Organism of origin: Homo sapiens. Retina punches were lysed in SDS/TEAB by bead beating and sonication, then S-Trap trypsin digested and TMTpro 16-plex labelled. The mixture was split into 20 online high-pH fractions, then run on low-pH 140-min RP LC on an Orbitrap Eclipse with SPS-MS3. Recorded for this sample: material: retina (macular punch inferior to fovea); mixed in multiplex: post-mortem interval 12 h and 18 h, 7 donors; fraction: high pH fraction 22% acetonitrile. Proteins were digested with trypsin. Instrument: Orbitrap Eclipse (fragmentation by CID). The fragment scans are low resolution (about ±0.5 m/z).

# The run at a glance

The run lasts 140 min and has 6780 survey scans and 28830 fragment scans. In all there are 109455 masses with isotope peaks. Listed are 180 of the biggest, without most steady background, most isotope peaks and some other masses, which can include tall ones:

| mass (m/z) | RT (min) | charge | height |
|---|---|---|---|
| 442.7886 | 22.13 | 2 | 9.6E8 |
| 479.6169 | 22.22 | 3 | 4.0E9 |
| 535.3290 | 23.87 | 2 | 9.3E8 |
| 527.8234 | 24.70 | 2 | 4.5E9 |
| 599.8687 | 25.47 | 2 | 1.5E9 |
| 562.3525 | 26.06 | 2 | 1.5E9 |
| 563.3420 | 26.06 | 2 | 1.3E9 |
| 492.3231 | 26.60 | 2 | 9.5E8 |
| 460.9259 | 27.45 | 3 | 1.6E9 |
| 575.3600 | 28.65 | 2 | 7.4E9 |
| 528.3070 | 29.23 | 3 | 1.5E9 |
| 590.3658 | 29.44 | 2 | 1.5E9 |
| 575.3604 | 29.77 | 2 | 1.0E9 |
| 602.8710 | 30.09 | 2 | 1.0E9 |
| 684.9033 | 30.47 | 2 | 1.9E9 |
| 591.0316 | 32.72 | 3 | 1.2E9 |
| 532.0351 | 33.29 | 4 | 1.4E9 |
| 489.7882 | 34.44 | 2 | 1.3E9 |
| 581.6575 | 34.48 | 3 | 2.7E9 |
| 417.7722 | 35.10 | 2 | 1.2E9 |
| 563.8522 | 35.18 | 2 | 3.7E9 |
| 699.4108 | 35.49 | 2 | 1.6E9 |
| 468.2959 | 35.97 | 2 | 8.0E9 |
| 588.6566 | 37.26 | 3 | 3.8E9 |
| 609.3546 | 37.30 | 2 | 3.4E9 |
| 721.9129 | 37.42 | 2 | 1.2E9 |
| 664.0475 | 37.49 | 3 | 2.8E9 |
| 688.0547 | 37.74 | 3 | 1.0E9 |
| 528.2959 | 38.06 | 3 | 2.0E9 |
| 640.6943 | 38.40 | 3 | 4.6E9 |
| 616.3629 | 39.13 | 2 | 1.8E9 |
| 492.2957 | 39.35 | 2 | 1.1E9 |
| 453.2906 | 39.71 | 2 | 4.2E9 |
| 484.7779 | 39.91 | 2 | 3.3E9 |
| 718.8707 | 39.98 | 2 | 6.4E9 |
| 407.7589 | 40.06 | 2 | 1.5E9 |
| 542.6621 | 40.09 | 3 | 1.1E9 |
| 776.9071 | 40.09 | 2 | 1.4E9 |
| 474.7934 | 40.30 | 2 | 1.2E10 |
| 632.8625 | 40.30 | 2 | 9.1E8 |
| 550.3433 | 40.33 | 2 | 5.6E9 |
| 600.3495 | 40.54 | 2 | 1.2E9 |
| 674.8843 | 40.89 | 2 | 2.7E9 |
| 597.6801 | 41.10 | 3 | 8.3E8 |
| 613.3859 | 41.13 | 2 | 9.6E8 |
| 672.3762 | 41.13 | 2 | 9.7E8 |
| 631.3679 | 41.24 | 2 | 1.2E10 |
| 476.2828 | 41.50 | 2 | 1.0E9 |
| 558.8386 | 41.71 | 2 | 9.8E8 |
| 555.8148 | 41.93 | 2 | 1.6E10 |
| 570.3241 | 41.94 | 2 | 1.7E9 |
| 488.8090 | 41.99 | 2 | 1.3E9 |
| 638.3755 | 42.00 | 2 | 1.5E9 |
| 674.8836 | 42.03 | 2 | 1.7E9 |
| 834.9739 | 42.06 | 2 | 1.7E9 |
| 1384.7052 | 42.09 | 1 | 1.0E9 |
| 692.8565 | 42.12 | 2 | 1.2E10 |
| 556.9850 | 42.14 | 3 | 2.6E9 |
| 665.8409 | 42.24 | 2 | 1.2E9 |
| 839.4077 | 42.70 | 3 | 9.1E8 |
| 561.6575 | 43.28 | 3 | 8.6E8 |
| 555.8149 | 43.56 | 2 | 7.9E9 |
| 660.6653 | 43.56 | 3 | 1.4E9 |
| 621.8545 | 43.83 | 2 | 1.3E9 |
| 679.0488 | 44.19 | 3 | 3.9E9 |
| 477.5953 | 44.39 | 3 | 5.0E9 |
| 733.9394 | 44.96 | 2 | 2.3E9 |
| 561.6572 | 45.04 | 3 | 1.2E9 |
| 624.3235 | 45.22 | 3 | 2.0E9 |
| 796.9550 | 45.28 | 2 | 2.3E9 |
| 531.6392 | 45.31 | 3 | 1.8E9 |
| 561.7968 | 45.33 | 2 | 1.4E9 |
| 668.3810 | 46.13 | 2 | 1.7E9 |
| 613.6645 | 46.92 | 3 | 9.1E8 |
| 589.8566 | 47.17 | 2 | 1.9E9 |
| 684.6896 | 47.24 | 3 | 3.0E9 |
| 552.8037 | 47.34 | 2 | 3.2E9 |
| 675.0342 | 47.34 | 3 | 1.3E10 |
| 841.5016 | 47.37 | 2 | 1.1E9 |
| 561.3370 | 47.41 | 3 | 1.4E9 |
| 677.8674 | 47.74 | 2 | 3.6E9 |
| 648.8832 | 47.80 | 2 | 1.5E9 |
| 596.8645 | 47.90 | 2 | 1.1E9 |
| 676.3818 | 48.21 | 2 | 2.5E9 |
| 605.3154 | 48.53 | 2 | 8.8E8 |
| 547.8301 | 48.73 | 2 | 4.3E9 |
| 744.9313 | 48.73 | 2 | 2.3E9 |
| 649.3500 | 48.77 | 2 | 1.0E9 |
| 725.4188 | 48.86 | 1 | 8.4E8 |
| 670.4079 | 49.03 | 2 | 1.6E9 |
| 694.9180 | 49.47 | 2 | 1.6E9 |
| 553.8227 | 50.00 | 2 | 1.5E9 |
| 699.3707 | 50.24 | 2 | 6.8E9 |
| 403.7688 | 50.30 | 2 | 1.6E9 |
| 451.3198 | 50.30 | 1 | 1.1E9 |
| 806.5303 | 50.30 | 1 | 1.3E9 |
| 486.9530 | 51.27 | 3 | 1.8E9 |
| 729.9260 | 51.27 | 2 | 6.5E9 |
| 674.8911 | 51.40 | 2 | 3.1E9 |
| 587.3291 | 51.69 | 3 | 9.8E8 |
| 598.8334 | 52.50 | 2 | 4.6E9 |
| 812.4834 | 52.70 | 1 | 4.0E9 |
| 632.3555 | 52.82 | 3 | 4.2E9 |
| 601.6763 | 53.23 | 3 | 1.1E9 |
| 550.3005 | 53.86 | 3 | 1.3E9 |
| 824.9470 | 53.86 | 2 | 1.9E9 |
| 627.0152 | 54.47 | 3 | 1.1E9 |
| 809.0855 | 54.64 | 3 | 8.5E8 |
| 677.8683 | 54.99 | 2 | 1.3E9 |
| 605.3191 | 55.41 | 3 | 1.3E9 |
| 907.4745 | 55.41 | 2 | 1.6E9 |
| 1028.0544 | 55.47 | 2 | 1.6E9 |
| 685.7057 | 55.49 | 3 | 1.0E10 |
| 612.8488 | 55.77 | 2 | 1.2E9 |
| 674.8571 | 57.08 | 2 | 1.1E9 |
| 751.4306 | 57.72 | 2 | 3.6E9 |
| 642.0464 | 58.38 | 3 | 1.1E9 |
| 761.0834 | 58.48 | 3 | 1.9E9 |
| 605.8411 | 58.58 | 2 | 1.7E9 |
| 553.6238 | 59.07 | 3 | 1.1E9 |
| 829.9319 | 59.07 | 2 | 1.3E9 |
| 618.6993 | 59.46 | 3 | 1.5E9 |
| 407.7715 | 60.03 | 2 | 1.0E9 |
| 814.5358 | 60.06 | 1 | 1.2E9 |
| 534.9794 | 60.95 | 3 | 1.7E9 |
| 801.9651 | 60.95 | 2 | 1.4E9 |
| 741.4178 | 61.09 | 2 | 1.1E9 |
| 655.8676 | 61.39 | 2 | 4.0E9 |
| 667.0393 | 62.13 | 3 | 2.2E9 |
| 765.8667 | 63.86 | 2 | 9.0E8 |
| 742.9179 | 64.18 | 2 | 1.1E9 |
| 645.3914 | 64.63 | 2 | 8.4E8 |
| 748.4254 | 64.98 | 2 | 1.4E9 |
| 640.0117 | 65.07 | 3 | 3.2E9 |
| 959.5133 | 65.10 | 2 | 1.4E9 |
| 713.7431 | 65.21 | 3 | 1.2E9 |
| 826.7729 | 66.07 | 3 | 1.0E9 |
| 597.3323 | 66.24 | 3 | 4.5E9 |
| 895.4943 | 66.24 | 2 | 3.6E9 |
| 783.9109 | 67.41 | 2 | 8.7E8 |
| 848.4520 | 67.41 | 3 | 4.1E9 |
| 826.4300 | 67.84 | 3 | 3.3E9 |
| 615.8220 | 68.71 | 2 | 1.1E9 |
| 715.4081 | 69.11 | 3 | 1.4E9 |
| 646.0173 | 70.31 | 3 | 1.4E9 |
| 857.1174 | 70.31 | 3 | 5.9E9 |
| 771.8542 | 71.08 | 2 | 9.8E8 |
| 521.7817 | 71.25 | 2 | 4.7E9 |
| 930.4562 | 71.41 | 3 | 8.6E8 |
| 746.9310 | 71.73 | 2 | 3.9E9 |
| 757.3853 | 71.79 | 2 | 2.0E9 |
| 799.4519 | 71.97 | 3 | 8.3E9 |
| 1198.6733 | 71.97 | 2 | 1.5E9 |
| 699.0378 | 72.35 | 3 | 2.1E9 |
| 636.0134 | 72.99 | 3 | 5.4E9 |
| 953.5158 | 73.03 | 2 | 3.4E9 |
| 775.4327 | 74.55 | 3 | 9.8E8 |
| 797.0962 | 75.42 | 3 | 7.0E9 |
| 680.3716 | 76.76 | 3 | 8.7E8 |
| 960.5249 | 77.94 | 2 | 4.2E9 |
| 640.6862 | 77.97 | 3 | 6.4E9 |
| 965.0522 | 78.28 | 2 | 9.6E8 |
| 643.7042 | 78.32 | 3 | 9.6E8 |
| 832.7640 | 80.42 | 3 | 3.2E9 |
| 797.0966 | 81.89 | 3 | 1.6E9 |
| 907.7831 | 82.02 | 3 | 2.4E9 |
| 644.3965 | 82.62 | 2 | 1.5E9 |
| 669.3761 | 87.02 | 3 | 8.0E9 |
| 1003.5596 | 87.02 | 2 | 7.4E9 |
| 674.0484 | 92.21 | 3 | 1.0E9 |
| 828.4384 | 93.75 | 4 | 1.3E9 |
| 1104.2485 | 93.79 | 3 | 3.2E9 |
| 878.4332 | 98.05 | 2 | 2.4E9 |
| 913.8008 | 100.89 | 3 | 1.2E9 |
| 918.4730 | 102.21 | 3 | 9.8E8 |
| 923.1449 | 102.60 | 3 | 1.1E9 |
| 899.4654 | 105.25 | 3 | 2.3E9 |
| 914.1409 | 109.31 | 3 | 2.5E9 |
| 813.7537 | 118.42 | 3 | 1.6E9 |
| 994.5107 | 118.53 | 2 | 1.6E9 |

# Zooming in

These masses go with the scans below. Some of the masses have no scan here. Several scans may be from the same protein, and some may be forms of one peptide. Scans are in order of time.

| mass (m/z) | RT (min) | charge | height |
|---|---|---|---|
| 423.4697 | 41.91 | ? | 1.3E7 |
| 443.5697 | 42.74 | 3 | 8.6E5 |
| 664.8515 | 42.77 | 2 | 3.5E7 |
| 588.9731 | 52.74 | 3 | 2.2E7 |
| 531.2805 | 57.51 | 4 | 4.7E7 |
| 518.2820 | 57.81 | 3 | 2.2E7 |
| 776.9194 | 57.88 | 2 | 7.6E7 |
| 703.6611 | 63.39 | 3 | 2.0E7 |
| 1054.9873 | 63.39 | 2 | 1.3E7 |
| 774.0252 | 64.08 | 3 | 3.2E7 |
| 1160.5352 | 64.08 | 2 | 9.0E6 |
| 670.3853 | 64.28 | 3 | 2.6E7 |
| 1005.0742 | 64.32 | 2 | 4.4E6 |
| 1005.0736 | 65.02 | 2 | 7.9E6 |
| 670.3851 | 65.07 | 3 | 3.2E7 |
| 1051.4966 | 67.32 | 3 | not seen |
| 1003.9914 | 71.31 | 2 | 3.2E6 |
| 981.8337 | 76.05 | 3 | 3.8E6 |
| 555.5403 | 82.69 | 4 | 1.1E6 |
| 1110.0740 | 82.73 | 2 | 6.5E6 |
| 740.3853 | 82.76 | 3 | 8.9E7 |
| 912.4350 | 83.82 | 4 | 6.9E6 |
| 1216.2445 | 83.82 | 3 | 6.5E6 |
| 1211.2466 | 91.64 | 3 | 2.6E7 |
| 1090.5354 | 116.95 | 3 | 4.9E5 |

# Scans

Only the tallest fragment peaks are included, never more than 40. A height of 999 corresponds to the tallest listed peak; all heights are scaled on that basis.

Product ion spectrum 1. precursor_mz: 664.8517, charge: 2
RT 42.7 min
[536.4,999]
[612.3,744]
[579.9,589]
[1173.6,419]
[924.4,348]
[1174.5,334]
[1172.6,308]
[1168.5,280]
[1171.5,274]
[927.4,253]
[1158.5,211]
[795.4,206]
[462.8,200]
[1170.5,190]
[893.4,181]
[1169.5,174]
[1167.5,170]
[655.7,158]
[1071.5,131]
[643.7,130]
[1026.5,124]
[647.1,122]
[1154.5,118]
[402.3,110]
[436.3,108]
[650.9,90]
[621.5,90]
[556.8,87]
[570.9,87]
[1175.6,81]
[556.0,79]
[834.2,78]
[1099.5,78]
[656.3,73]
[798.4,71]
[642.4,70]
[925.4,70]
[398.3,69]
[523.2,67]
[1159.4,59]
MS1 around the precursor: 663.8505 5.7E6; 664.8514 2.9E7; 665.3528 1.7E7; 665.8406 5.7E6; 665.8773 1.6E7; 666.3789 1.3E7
Assigned peaks:
b5+	927.4
y7+	893.4
precursor-H2O++	655.7
b6+	1026.5
b7+	1154.5
y3+	402.3
b1+	436.3
b4+	798.4
b2+	523.2
Possible peptides:
  (+304.21)-MSFQEVQR (confidence 90%)

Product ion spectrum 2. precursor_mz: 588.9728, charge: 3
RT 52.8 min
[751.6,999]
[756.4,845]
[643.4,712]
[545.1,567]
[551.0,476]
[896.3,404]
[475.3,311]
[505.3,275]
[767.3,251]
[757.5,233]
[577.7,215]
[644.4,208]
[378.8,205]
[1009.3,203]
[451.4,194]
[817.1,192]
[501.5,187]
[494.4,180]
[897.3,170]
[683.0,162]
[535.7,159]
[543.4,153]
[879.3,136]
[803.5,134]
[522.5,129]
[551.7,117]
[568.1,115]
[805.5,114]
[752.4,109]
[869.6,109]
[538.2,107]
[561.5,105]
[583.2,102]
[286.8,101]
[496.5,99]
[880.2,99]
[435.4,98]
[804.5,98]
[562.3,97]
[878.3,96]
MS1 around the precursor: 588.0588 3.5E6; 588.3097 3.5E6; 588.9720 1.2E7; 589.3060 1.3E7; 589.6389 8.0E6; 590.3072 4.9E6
Assigned peaks:
b11++	751.6
b5+	756.4
b4+	643.4
b12+++	545.1
y7+	896.3
b2+	475.3
y8++	505.3
y6+	767.3
b5+ M+1	757.5
b4+ M+1	644.4
y8+	1009.3
b12++	817.1
y7+ M+1	897.3
b10++	683.0
y7-NH3+	879.3
b6+	869.6
y4+	538.2
precursor-H2O+++	583.2
y7-NH3+ M+1	880.2
b6++	435.4
Possible peptides:
  (+304.21)-GIPALIENDHHMN (confidence 99%)

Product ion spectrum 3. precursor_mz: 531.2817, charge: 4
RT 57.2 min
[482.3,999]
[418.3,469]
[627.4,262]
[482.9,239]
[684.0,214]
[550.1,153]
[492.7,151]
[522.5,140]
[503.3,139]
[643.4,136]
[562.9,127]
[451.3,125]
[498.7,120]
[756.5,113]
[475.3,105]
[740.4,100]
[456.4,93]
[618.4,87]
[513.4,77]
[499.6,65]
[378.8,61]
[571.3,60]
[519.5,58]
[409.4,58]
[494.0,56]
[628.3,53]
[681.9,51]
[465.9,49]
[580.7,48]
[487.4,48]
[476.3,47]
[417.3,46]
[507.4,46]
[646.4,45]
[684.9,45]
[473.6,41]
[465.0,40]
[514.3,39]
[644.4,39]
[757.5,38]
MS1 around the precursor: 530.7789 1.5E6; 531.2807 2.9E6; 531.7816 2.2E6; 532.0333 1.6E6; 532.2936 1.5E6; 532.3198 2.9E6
Assigned peaks:
y10++	627.4
y14+++	550.1
b4+	643.4
y9++	562.9
b5+	756.5
b2+	475.3
y12++	740.4
y11+++	456.4
b4+ M+1	644.4
Possible peptides:
  (+304.21)-GIPALIEN(+0.98)DHHMNSIR (confidence 25%)
  (+304.21)-GIPALIENDHHMN(+0.98)SIR (confidence 20%)
The site of the modification is ambiguous.

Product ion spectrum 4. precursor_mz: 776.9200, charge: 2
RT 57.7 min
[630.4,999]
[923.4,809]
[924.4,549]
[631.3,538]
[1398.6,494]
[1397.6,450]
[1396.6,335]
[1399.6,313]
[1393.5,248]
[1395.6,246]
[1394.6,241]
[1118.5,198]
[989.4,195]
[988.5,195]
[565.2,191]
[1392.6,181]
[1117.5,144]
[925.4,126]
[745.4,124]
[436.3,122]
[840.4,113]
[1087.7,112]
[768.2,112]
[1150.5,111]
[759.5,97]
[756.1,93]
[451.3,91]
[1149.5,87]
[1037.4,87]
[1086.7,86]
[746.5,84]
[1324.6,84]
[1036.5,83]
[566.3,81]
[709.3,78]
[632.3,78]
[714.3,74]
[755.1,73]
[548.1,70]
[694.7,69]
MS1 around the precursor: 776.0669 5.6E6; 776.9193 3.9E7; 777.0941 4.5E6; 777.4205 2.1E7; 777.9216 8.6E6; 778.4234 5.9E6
Assigned peaks:
y5+	630.4
b6+	923.4
b6+ M+1	924.4
y5+ M+1	631.3
y9+	988.5
b2+	565.2
y10+	1117.5
y6+	745.4
b1+	436.3
precursor-H2O++	768.2
b8+	1149.5
b7+	1036.5
b2+ M+1	566.3
b4+	709.3
Possible peptides:
  (+304.21)-MEGSVDLLQTR (confidence 99%)

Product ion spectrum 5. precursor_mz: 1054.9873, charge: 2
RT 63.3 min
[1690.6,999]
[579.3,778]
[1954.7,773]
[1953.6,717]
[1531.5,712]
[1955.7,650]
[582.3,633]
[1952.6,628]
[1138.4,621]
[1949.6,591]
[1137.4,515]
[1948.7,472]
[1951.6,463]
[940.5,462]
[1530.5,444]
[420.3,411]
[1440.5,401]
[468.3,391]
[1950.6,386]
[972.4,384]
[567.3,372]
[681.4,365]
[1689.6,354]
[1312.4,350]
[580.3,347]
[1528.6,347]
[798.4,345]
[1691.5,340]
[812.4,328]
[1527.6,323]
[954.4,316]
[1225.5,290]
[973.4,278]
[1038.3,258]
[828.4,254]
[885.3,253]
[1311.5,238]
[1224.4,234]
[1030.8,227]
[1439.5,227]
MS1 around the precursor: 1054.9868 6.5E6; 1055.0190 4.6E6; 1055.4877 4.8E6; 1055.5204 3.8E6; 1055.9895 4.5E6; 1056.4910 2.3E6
Assigned peaks:
y4+	579.3
y8+	1137.4
b11+	1530.5
b1+	420.3
b7+	972.4
y14+	1689.6
y4+ M+1	580.3
b5+	798.4
b7-H2O+	954.4
b7+ M+1	973.4
b6+	885.3
y10+	1311.5
y9+	1224.4
y12+	1439.5
Possible peptides:
  (+304.21)-DSYGASSPWC(+57.02)DYQLR (confidence 90%)

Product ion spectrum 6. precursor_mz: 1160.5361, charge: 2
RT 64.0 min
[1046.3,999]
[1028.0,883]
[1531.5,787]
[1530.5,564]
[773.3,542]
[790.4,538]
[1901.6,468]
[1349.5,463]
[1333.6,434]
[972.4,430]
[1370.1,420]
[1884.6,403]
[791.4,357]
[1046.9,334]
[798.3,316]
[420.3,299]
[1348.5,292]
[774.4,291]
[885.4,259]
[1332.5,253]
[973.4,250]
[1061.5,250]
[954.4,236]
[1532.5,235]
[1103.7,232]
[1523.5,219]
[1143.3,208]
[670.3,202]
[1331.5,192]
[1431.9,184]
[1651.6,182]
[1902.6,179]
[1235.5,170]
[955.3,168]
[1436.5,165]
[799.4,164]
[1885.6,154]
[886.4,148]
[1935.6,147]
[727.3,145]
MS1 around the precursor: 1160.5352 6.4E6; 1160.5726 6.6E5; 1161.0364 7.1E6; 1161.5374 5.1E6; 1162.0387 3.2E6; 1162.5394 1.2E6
Compared with scan 5, this peptide measures about 211.10 Da heavier. Shared peaks include that scan's b1+, b5+, b6+, b7+ and b11+. Shifted by that mass: that scan's y4+ to 790.4 (y6+ here), y8+ to 1348.5 (y10+ here).
Assigned peaks:
b15++	1046.3
b11+	1530.5
y6-NH3+	773.3
y6+	790.4
b7+	972.4
y6+ M+1	791.4
b5+	798.3
b1+	420.3
y10+	1348.5
y6-NH3+ M+1	774.4
b6+	885.4
b7+ M+1	973.4
b7-H2O+	954.4
b3+	670.3
y10-NH3+	1331.5
b7-H2O+ M+1	955.3
b5+ M+1	799.4
b6+ M+1	886.4
b4+	727.3
Possible peptides:
  (+304.21)-DSYGASSPWC(+57.02)DYQLRPN (confidence 99%)

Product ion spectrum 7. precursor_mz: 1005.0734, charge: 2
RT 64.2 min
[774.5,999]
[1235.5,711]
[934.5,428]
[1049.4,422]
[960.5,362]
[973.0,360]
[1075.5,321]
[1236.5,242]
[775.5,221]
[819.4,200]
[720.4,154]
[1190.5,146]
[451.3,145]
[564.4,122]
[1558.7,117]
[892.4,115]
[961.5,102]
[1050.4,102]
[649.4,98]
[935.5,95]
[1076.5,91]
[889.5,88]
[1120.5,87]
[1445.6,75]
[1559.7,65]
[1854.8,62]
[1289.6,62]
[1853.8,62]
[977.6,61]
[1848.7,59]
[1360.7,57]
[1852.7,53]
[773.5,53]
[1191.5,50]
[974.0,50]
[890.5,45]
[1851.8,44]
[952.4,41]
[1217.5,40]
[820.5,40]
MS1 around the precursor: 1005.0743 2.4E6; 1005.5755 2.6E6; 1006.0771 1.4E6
Assigned peaks:
y4+	774.5
b10+	1235.5
b7+	934.5
b8+	1049.4
y6+	960.5
y7+	1075.5
b10+ M+1	1236.5
y4+ M+1	775.5
b6+	819.4
b5+	720.4
y8+	1190.5
y1+	451.3
y2+	564.4
b13+	1558.7
y6+ M+1	961.5
b8+ M+1	1050.4
b4+	649.4
b7+ M+1	935.5
y7+ M+1	1076.5
y5+	889.5
b9+	1120.5
b12+	1445.6
b13+ M+1	1559.7
y9+	1289.6
y10+	1360.7
y8+ M+1	1191.5
y5+ M+1	890.5
b10-H2O+	1217.5
b6+ M+1	820.5
Possible peptides:
  (+304.21)-SGSLAVDN(+0.98)ADPILK(+304.21) (confidence 99%)

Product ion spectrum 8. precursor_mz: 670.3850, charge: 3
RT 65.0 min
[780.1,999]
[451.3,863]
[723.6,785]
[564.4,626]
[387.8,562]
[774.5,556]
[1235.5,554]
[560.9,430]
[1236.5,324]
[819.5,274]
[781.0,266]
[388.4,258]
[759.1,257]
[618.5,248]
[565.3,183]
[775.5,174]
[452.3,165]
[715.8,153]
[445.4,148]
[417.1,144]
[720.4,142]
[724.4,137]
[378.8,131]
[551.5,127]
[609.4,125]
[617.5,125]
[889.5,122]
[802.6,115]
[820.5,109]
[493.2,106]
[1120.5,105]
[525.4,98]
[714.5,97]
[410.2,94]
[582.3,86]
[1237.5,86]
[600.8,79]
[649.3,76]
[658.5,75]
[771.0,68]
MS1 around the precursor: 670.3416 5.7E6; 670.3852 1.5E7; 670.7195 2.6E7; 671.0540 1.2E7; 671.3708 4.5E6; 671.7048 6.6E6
Same neutral mass as scan 7, at another charge. Recurring here: that scan's b5+, b6+, b9+, b10+, y1+, y2+, y4+ and y5+.
Assigned peaks:
b13++	780.1
y1+	451.3
b12++	723.6
y2+	564.4
y4++	387.8
y4+	774.5
b10+	1235.5
b9++	560.9
b10+ M+1	1236.5
b6+	819.5
b10++	618.5
y2+ M+1	565.3
y4+ M+1	775.5
y1+ M+1	452.3
y5++	445.4
b5+	720.4
b10-H2O++	609.4
y5+	889.5
b6+ M+1	820.5
b9+	1120.5
b8++	525.4
b12-H2O++	714.5
b6++	410.2
b4+	649.3
b13-H2O++	771.0
Possible peptides:
  (+304.21)-SGSLAVDN(+0.98)ADPILK(+304.21) (confidence 95%)

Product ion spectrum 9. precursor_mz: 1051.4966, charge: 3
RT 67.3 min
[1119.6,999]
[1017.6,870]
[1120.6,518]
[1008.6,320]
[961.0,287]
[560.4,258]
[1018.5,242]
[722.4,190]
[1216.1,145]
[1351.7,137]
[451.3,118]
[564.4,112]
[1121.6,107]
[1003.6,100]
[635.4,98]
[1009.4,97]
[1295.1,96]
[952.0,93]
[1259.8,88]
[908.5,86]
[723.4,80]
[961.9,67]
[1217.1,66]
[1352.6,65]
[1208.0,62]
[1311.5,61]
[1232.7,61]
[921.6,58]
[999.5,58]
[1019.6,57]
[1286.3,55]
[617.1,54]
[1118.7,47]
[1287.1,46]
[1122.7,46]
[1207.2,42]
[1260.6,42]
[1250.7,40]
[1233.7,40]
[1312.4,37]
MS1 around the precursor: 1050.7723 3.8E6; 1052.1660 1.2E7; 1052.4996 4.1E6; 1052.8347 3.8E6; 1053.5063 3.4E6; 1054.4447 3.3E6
Assigned peaks:
y7+	1119.6
b15++	1017.6
y7+ M+1	1120.6
b15-H2O++	1008.6
b14++	961.0
y7++	560.4
y4+	722.4
b18++	1216.1
b21++	1351.7
y1+	451.3
y2+	564.4
y3+	635.4
b20++	1295.1
b14-H2O++	952.0
y17++ or b19++	1259.8
y5+	908.5
y4+ M+1	723.4
b8+	1311.5
y8+	1232.7
y14++	921.6
b18-H2O++	1207.2
y8+ M+1	1233.7
b8+ M+1	1312.4
Possible peptides:
  C(+57.02)ESEEK(+304.21)EDGGGC(+57.02)YDIPNWSALK(+304.21) (confidence 90%)

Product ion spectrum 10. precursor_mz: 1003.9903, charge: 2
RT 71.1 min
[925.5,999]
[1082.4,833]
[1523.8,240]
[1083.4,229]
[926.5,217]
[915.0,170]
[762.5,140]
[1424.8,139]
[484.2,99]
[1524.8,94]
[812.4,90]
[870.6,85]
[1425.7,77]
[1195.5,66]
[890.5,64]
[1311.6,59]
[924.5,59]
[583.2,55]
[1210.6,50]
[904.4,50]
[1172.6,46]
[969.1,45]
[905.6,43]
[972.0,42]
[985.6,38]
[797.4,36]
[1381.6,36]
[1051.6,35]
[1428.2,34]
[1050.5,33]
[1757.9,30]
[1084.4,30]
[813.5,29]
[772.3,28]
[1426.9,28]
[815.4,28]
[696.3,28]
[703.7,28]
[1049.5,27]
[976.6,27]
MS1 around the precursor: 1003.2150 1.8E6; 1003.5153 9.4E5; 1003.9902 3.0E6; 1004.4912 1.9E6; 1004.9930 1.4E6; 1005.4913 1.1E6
Assigned peaks:
b6+	925.5
y10+	1082.4
b12+	1523.8
y10+ M+1	1083.4
b6+ M+1	926.5
b11+	1424.8
y4+	484.2
b12+ M+1	1524.8
b5+	812.4
b11+ M+1	1425.7
y11+	1195.5
b10+	1311.6
y5+	583.2
b9+	1210.6
y7+	797.4
y13+	1381.6
b14+	1757.9
b5+ M+1	813.5
y6+	696.3
Possible peptides:
  (+304.21)-SAYDALPSTTIVSM(+15.99)AC(+57.02) (confidence 99%)

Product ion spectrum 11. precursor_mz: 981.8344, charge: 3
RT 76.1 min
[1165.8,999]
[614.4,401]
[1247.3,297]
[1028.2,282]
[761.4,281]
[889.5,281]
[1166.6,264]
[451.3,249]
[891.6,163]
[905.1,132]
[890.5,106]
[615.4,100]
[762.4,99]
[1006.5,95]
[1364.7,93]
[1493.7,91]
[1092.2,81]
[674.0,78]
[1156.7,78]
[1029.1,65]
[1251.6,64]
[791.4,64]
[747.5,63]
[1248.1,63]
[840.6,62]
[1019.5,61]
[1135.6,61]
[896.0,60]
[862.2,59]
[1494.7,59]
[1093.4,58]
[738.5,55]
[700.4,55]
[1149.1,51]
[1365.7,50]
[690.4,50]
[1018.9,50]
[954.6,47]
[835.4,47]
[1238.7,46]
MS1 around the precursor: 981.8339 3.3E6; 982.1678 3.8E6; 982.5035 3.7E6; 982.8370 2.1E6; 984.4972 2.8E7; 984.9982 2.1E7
Assigned peaks:
b19++	1165.8
y2+	614.4
b20++ or y20-H2O++	1247.3
b17++	1028.2
y3+	761.4
y4+	889.5
y1+	451.3
b15++	905.1
y4+ M+1	890.5
y2+ M+1	615.4
y3+ M+1	762.4
b7+	1006.5
b11+	1364.7
b12+	1493.7
b18++	1092.2
b11-H2O++	674.0
b19-H2O++	1156.7
b10+	1251.6
b5+	791.4
b12++	747.5
b14++	840.6
y6+	1135.6
b15-H2O++	896.0
b12+ M+1	1494.7
b12-H2O++	738.5
b11+ M+1	1365.7
b4+	690.4
Possible peptides:
  (+304.21)-QAADTSQSGTLEGEEFVQFYK(+304.21) (confidence 99%)

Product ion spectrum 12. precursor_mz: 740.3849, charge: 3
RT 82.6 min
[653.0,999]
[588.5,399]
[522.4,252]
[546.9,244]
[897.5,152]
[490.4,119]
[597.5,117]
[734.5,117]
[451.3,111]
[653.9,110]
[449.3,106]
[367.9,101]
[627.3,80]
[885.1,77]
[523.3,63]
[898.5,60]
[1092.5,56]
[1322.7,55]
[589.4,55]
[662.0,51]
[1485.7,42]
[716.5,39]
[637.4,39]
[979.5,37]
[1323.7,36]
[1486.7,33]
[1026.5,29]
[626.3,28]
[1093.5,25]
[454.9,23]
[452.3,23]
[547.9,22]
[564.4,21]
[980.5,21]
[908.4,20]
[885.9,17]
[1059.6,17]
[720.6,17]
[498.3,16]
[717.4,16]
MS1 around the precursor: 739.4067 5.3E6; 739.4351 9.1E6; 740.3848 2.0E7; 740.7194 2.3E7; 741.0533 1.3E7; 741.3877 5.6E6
Assigned peaks:
b9-H2O++	653.0
b8-H2O++	588.5
y2+	522.4
b7++	546.9
y5+	897.5
b6++	490.4
b8++	597.5
y4+	734.5
y1+	451.3
y5++	449.3
y4++	367.9
b13++	885.1
y2+ M+1	523.3
y5+ M+1	898.5
b7+	1092.5
b9+	1322.7
b9++	662.0
b10+	1485.7
y4-H2O+	716.5
y3+	637.4
b6+	979.5
b9+ M+1	1323.7
b10+ M+1	1486.7
y6+	1026.5
b7+ M+1	1093.5
y1+ M+1	452.3
y7++	564.4
b6+ M+1	980.5
b5+	908.4
Possible peptides:
  (+304.21)-DDLMEALTEYPDAK(+304.21) (confidence 99%)

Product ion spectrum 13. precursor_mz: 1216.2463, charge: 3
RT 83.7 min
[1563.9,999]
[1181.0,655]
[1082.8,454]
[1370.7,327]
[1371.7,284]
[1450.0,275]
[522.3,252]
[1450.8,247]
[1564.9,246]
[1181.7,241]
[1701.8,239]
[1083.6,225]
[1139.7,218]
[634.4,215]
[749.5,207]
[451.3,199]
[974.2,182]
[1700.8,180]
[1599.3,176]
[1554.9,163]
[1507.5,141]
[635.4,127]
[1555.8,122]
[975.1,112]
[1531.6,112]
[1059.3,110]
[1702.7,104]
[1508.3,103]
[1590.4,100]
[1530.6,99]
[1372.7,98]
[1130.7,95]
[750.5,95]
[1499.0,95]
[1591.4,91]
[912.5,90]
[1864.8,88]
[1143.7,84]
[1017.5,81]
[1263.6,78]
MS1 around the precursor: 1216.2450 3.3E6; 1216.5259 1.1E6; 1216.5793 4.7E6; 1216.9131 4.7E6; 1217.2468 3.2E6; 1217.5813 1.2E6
Assigned peaks:
b16++	1082.8
y9+ or b9+	1370.7
b22++ or y22-H2O++	1450.0
y2+	522.3
b3+	634.4
y4+	749.5
y1+	451.3
y14++	974.2
b12+	1700.8
y11+	1554.9
y23++	1507.5
y3+	635.4
y11+ M+1	1555.8
b10+ M+1	1531.6
y16++	1059.3
b10+	1530.6
y4+ M+1	750.5
y5+	912.5
Possible peptides:
  (+304.21)-TLDPDDM(+15.99)VYC(+57.02)GIYDNALDNDNYNLAK(+304.21) (confidence 90%)

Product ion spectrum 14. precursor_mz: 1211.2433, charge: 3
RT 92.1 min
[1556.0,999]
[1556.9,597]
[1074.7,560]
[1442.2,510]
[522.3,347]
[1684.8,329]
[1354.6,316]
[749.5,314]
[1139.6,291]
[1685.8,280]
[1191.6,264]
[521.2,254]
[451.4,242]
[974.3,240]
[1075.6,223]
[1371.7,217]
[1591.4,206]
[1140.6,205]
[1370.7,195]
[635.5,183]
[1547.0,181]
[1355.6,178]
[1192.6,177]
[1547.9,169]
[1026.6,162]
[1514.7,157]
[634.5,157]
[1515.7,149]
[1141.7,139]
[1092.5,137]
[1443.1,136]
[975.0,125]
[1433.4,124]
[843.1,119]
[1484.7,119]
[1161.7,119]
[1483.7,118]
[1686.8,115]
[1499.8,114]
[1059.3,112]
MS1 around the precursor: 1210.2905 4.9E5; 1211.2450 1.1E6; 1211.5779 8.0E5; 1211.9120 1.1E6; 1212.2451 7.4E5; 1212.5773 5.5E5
Compared with scan 13, the neutral mass is about 15.01 Da lighter. Shared peaks include that scan's b3+, y1+, y2+, y3+, y4+, y14++ and y16++. Shifted by that mass, divided by the ion's charge: scan 13's y23++ to 1499.8.
Assigned peaks:
b24++	1556.0
b16++	1074.7
b22++	1442.2
y2+	522.3
b12+	1684.8
b9+	1354.6
y4+	749.5
y17++	1139.6
b12+ M+1	1685.8
b8+	1191.6
y1+	451.4
y14++	974.3
b25++	1591.4
y9+	1370.7
y3+	635.5
b24-H2O++	1547.0
b9+ M+1	1355.6
b8+ M+1	1192.6
y6+	1026.6
b10+	1514.7
b3+	634.5
b10+ M+1	1515.7
b7+	1092.5
b22-H2O++	1433.4
b12++	843.1
y10+ M+1	1484.7
y10+	1483.7
y23++	1499.8
y16++	1059.3
Possible peptides:
  (+304.21)-TLDPDDMVYC(+57.02)GIYDN(+0.98)ALDNDNYNLAK(+304.21) (confidence 55%)
  (+304.21)-TLDPDDMVYC(+57.02)GIYDNALDN(+0.98)DNYNLAK(+304.21) (confidence 35%)
The site of the modification is ambiguous.

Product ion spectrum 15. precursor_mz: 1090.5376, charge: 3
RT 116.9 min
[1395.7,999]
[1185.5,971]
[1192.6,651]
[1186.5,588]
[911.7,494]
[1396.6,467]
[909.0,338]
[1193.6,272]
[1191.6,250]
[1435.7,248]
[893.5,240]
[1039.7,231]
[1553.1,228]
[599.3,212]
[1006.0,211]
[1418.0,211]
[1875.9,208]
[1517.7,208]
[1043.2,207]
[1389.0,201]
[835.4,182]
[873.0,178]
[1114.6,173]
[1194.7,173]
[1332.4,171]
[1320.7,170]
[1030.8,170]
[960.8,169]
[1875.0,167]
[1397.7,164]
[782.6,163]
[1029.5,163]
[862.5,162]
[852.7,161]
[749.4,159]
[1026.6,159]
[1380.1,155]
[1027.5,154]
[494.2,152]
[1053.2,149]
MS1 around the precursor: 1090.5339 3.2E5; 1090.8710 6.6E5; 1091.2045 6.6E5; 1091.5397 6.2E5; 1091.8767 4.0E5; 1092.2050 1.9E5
Assigned peaks:
b10+	1395.7
b8+	1185.5
y10+	1192.6
b8+ M+1	1186.5
b10+ M+1	1396.6
b15-H2O++	909.0
y10+ M+1	1193.6
y12+	1435.7
b17++	1039.7
b26++	1553.1
b2+	599.3
y17+ M+1	1875.9
b25++	1517.7
b23++	1389.0
y7+	835.4
b7+	1114.6
b22++	1332.4
y11+	1320.7
b17-H2O++	1030.8
y17+	1875.0
b12++	782.6
b14-H2O++	852.7
y4+	494.2
Possible peptides:
  (+304.21)-MYPTDDSAPLPAGTLDQPLFEVIQEAM(+15.99) (confidence 90%)

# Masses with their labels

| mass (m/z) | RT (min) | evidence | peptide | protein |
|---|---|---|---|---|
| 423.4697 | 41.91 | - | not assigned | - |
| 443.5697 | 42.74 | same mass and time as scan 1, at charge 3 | (+304.21)-MSFQEVQR | PLCD4 |
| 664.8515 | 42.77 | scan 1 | (+304.21)-MSFQEVQR | PLCD4 |
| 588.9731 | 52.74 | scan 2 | (+304.21)-GIPALIENDHHMN | AGL |
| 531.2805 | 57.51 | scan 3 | (+304.21)-GIPALIEN(+0.98)DHHMNSIR (only a guess) | AGL, if the peptide is right |
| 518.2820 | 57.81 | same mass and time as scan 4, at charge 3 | (+304.21)-MEGSVDLLQTR | CNGA1 |
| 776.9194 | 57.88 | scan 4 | (+304.21)-MEGSVDLLQTR | CNGA1 |
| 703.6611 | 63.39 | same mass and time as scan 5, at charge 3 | (+304.21)-DSYGASSPWC(+57.02)DYQLR | AGL |
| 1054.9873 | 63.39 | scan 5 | (+304.21)-DSYGASSPWC(+57.02)DYQLR | AGL |
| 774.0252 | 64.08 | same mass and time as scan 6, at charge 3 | (+304.21)-DSYGASSPWC(+57.02)DYQLRPN | AGL |
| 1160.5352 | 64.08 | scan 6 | (+304.21)-DSYGASSPWC(+57.02)DYQLRPN | AGL |
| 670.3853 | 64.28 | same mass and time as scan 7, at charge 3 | (+304.21)-SGSLAVDN(+0.98)ADPILK(+304.21) | AGL |
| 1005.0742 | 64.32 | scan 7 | (+304.21)-SGSLAVDN(+0.98)ADPILK(+304.21) | AGL |
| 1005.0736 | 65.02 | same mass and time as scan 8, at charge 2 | (+304.21)-SGSLAVDN(+0.98)ADPILK(+304.21) | AGL |
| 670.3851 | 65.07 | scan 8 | (+304.21)-SGSLAVDN(+0.98)ADPILK(+304.21) | AGL |
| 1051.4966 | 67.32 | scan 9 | C(+57.02)ESEEK(+304.21)EDGGGC(+57.02)YDIPNWSALK(+304.21) | AGL |
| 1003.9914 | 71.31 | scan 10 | (+304.21)-SAYDALPSTTIVSM(+15.99)AC(+57.02) | AGL |
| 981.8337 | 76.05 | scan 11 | (+304.21)-QAADTSQSGTLEGEEFVQFYK(+304.21) | PLCD4 |
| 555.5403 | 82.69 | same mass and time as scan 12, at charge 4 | (+304.21)-DDLMEALTEYPDAK(+304.21) | CNGA1 |
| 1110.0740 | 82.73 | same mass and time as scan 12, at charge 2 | (+304.21)-DDLMEALTEYPDAK(+304.21) | CNGA1 |
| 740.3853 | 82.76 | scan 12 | (+304.21)-DDLMEALTEYPDAK(+304.21) | CNGA1 |
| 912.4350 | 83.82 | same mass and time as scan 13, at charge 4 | (+304.21)-TLDPDDM(+15.99)VYC(+57.02)GIYDNALDNDNYNLAK(+304.21) | AGL |
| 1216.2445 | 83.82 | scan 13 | (+304.21)-TLDPDDM(+15.99)VYC(+57.02)GIYDNALDNDNYNLAK(+304.21) | AGL |
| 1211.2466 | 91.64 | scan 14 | (+304.21)-TLDPDDMVYC(+57.02)GIYDN(+0.98)ALDNDNYNLAK(+304.21) (site uncertain) | AGL |
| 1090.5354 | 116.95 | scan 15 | (+304.21)-MYPTDDSAPLPAGTLDQPLFEVIQEAM(+15.99) | AGL |

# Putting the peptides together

- Scans 1 and 11: 2 peptides of 1-phosphatidylinositol 4,5-bisphosphate phosphodiesterase delta-4 (PLCD4, Q9BRC7). These scans cover residues 154-161 and 180-200 of its 762 residues.
- Scans 2, 5, 6, 7, 8, 9, 10, 13, 14 and 15: 8 peptides of Glycogen debranching enzyme (AGL, P35573). These scans cover residues 270-282, 636-651, 876-889, 911-932, 1182-1208, 1364-1380 and 1416-1441 of its 1532 residues. Scan 3 may belong here too.
- Scans 4 and 12: 2 peptides of Cyclic nucleotide-gated channel alpha-1 (CNGA1, P29973). These scans cover residues 575-588 and 626-636 of its 686 residues.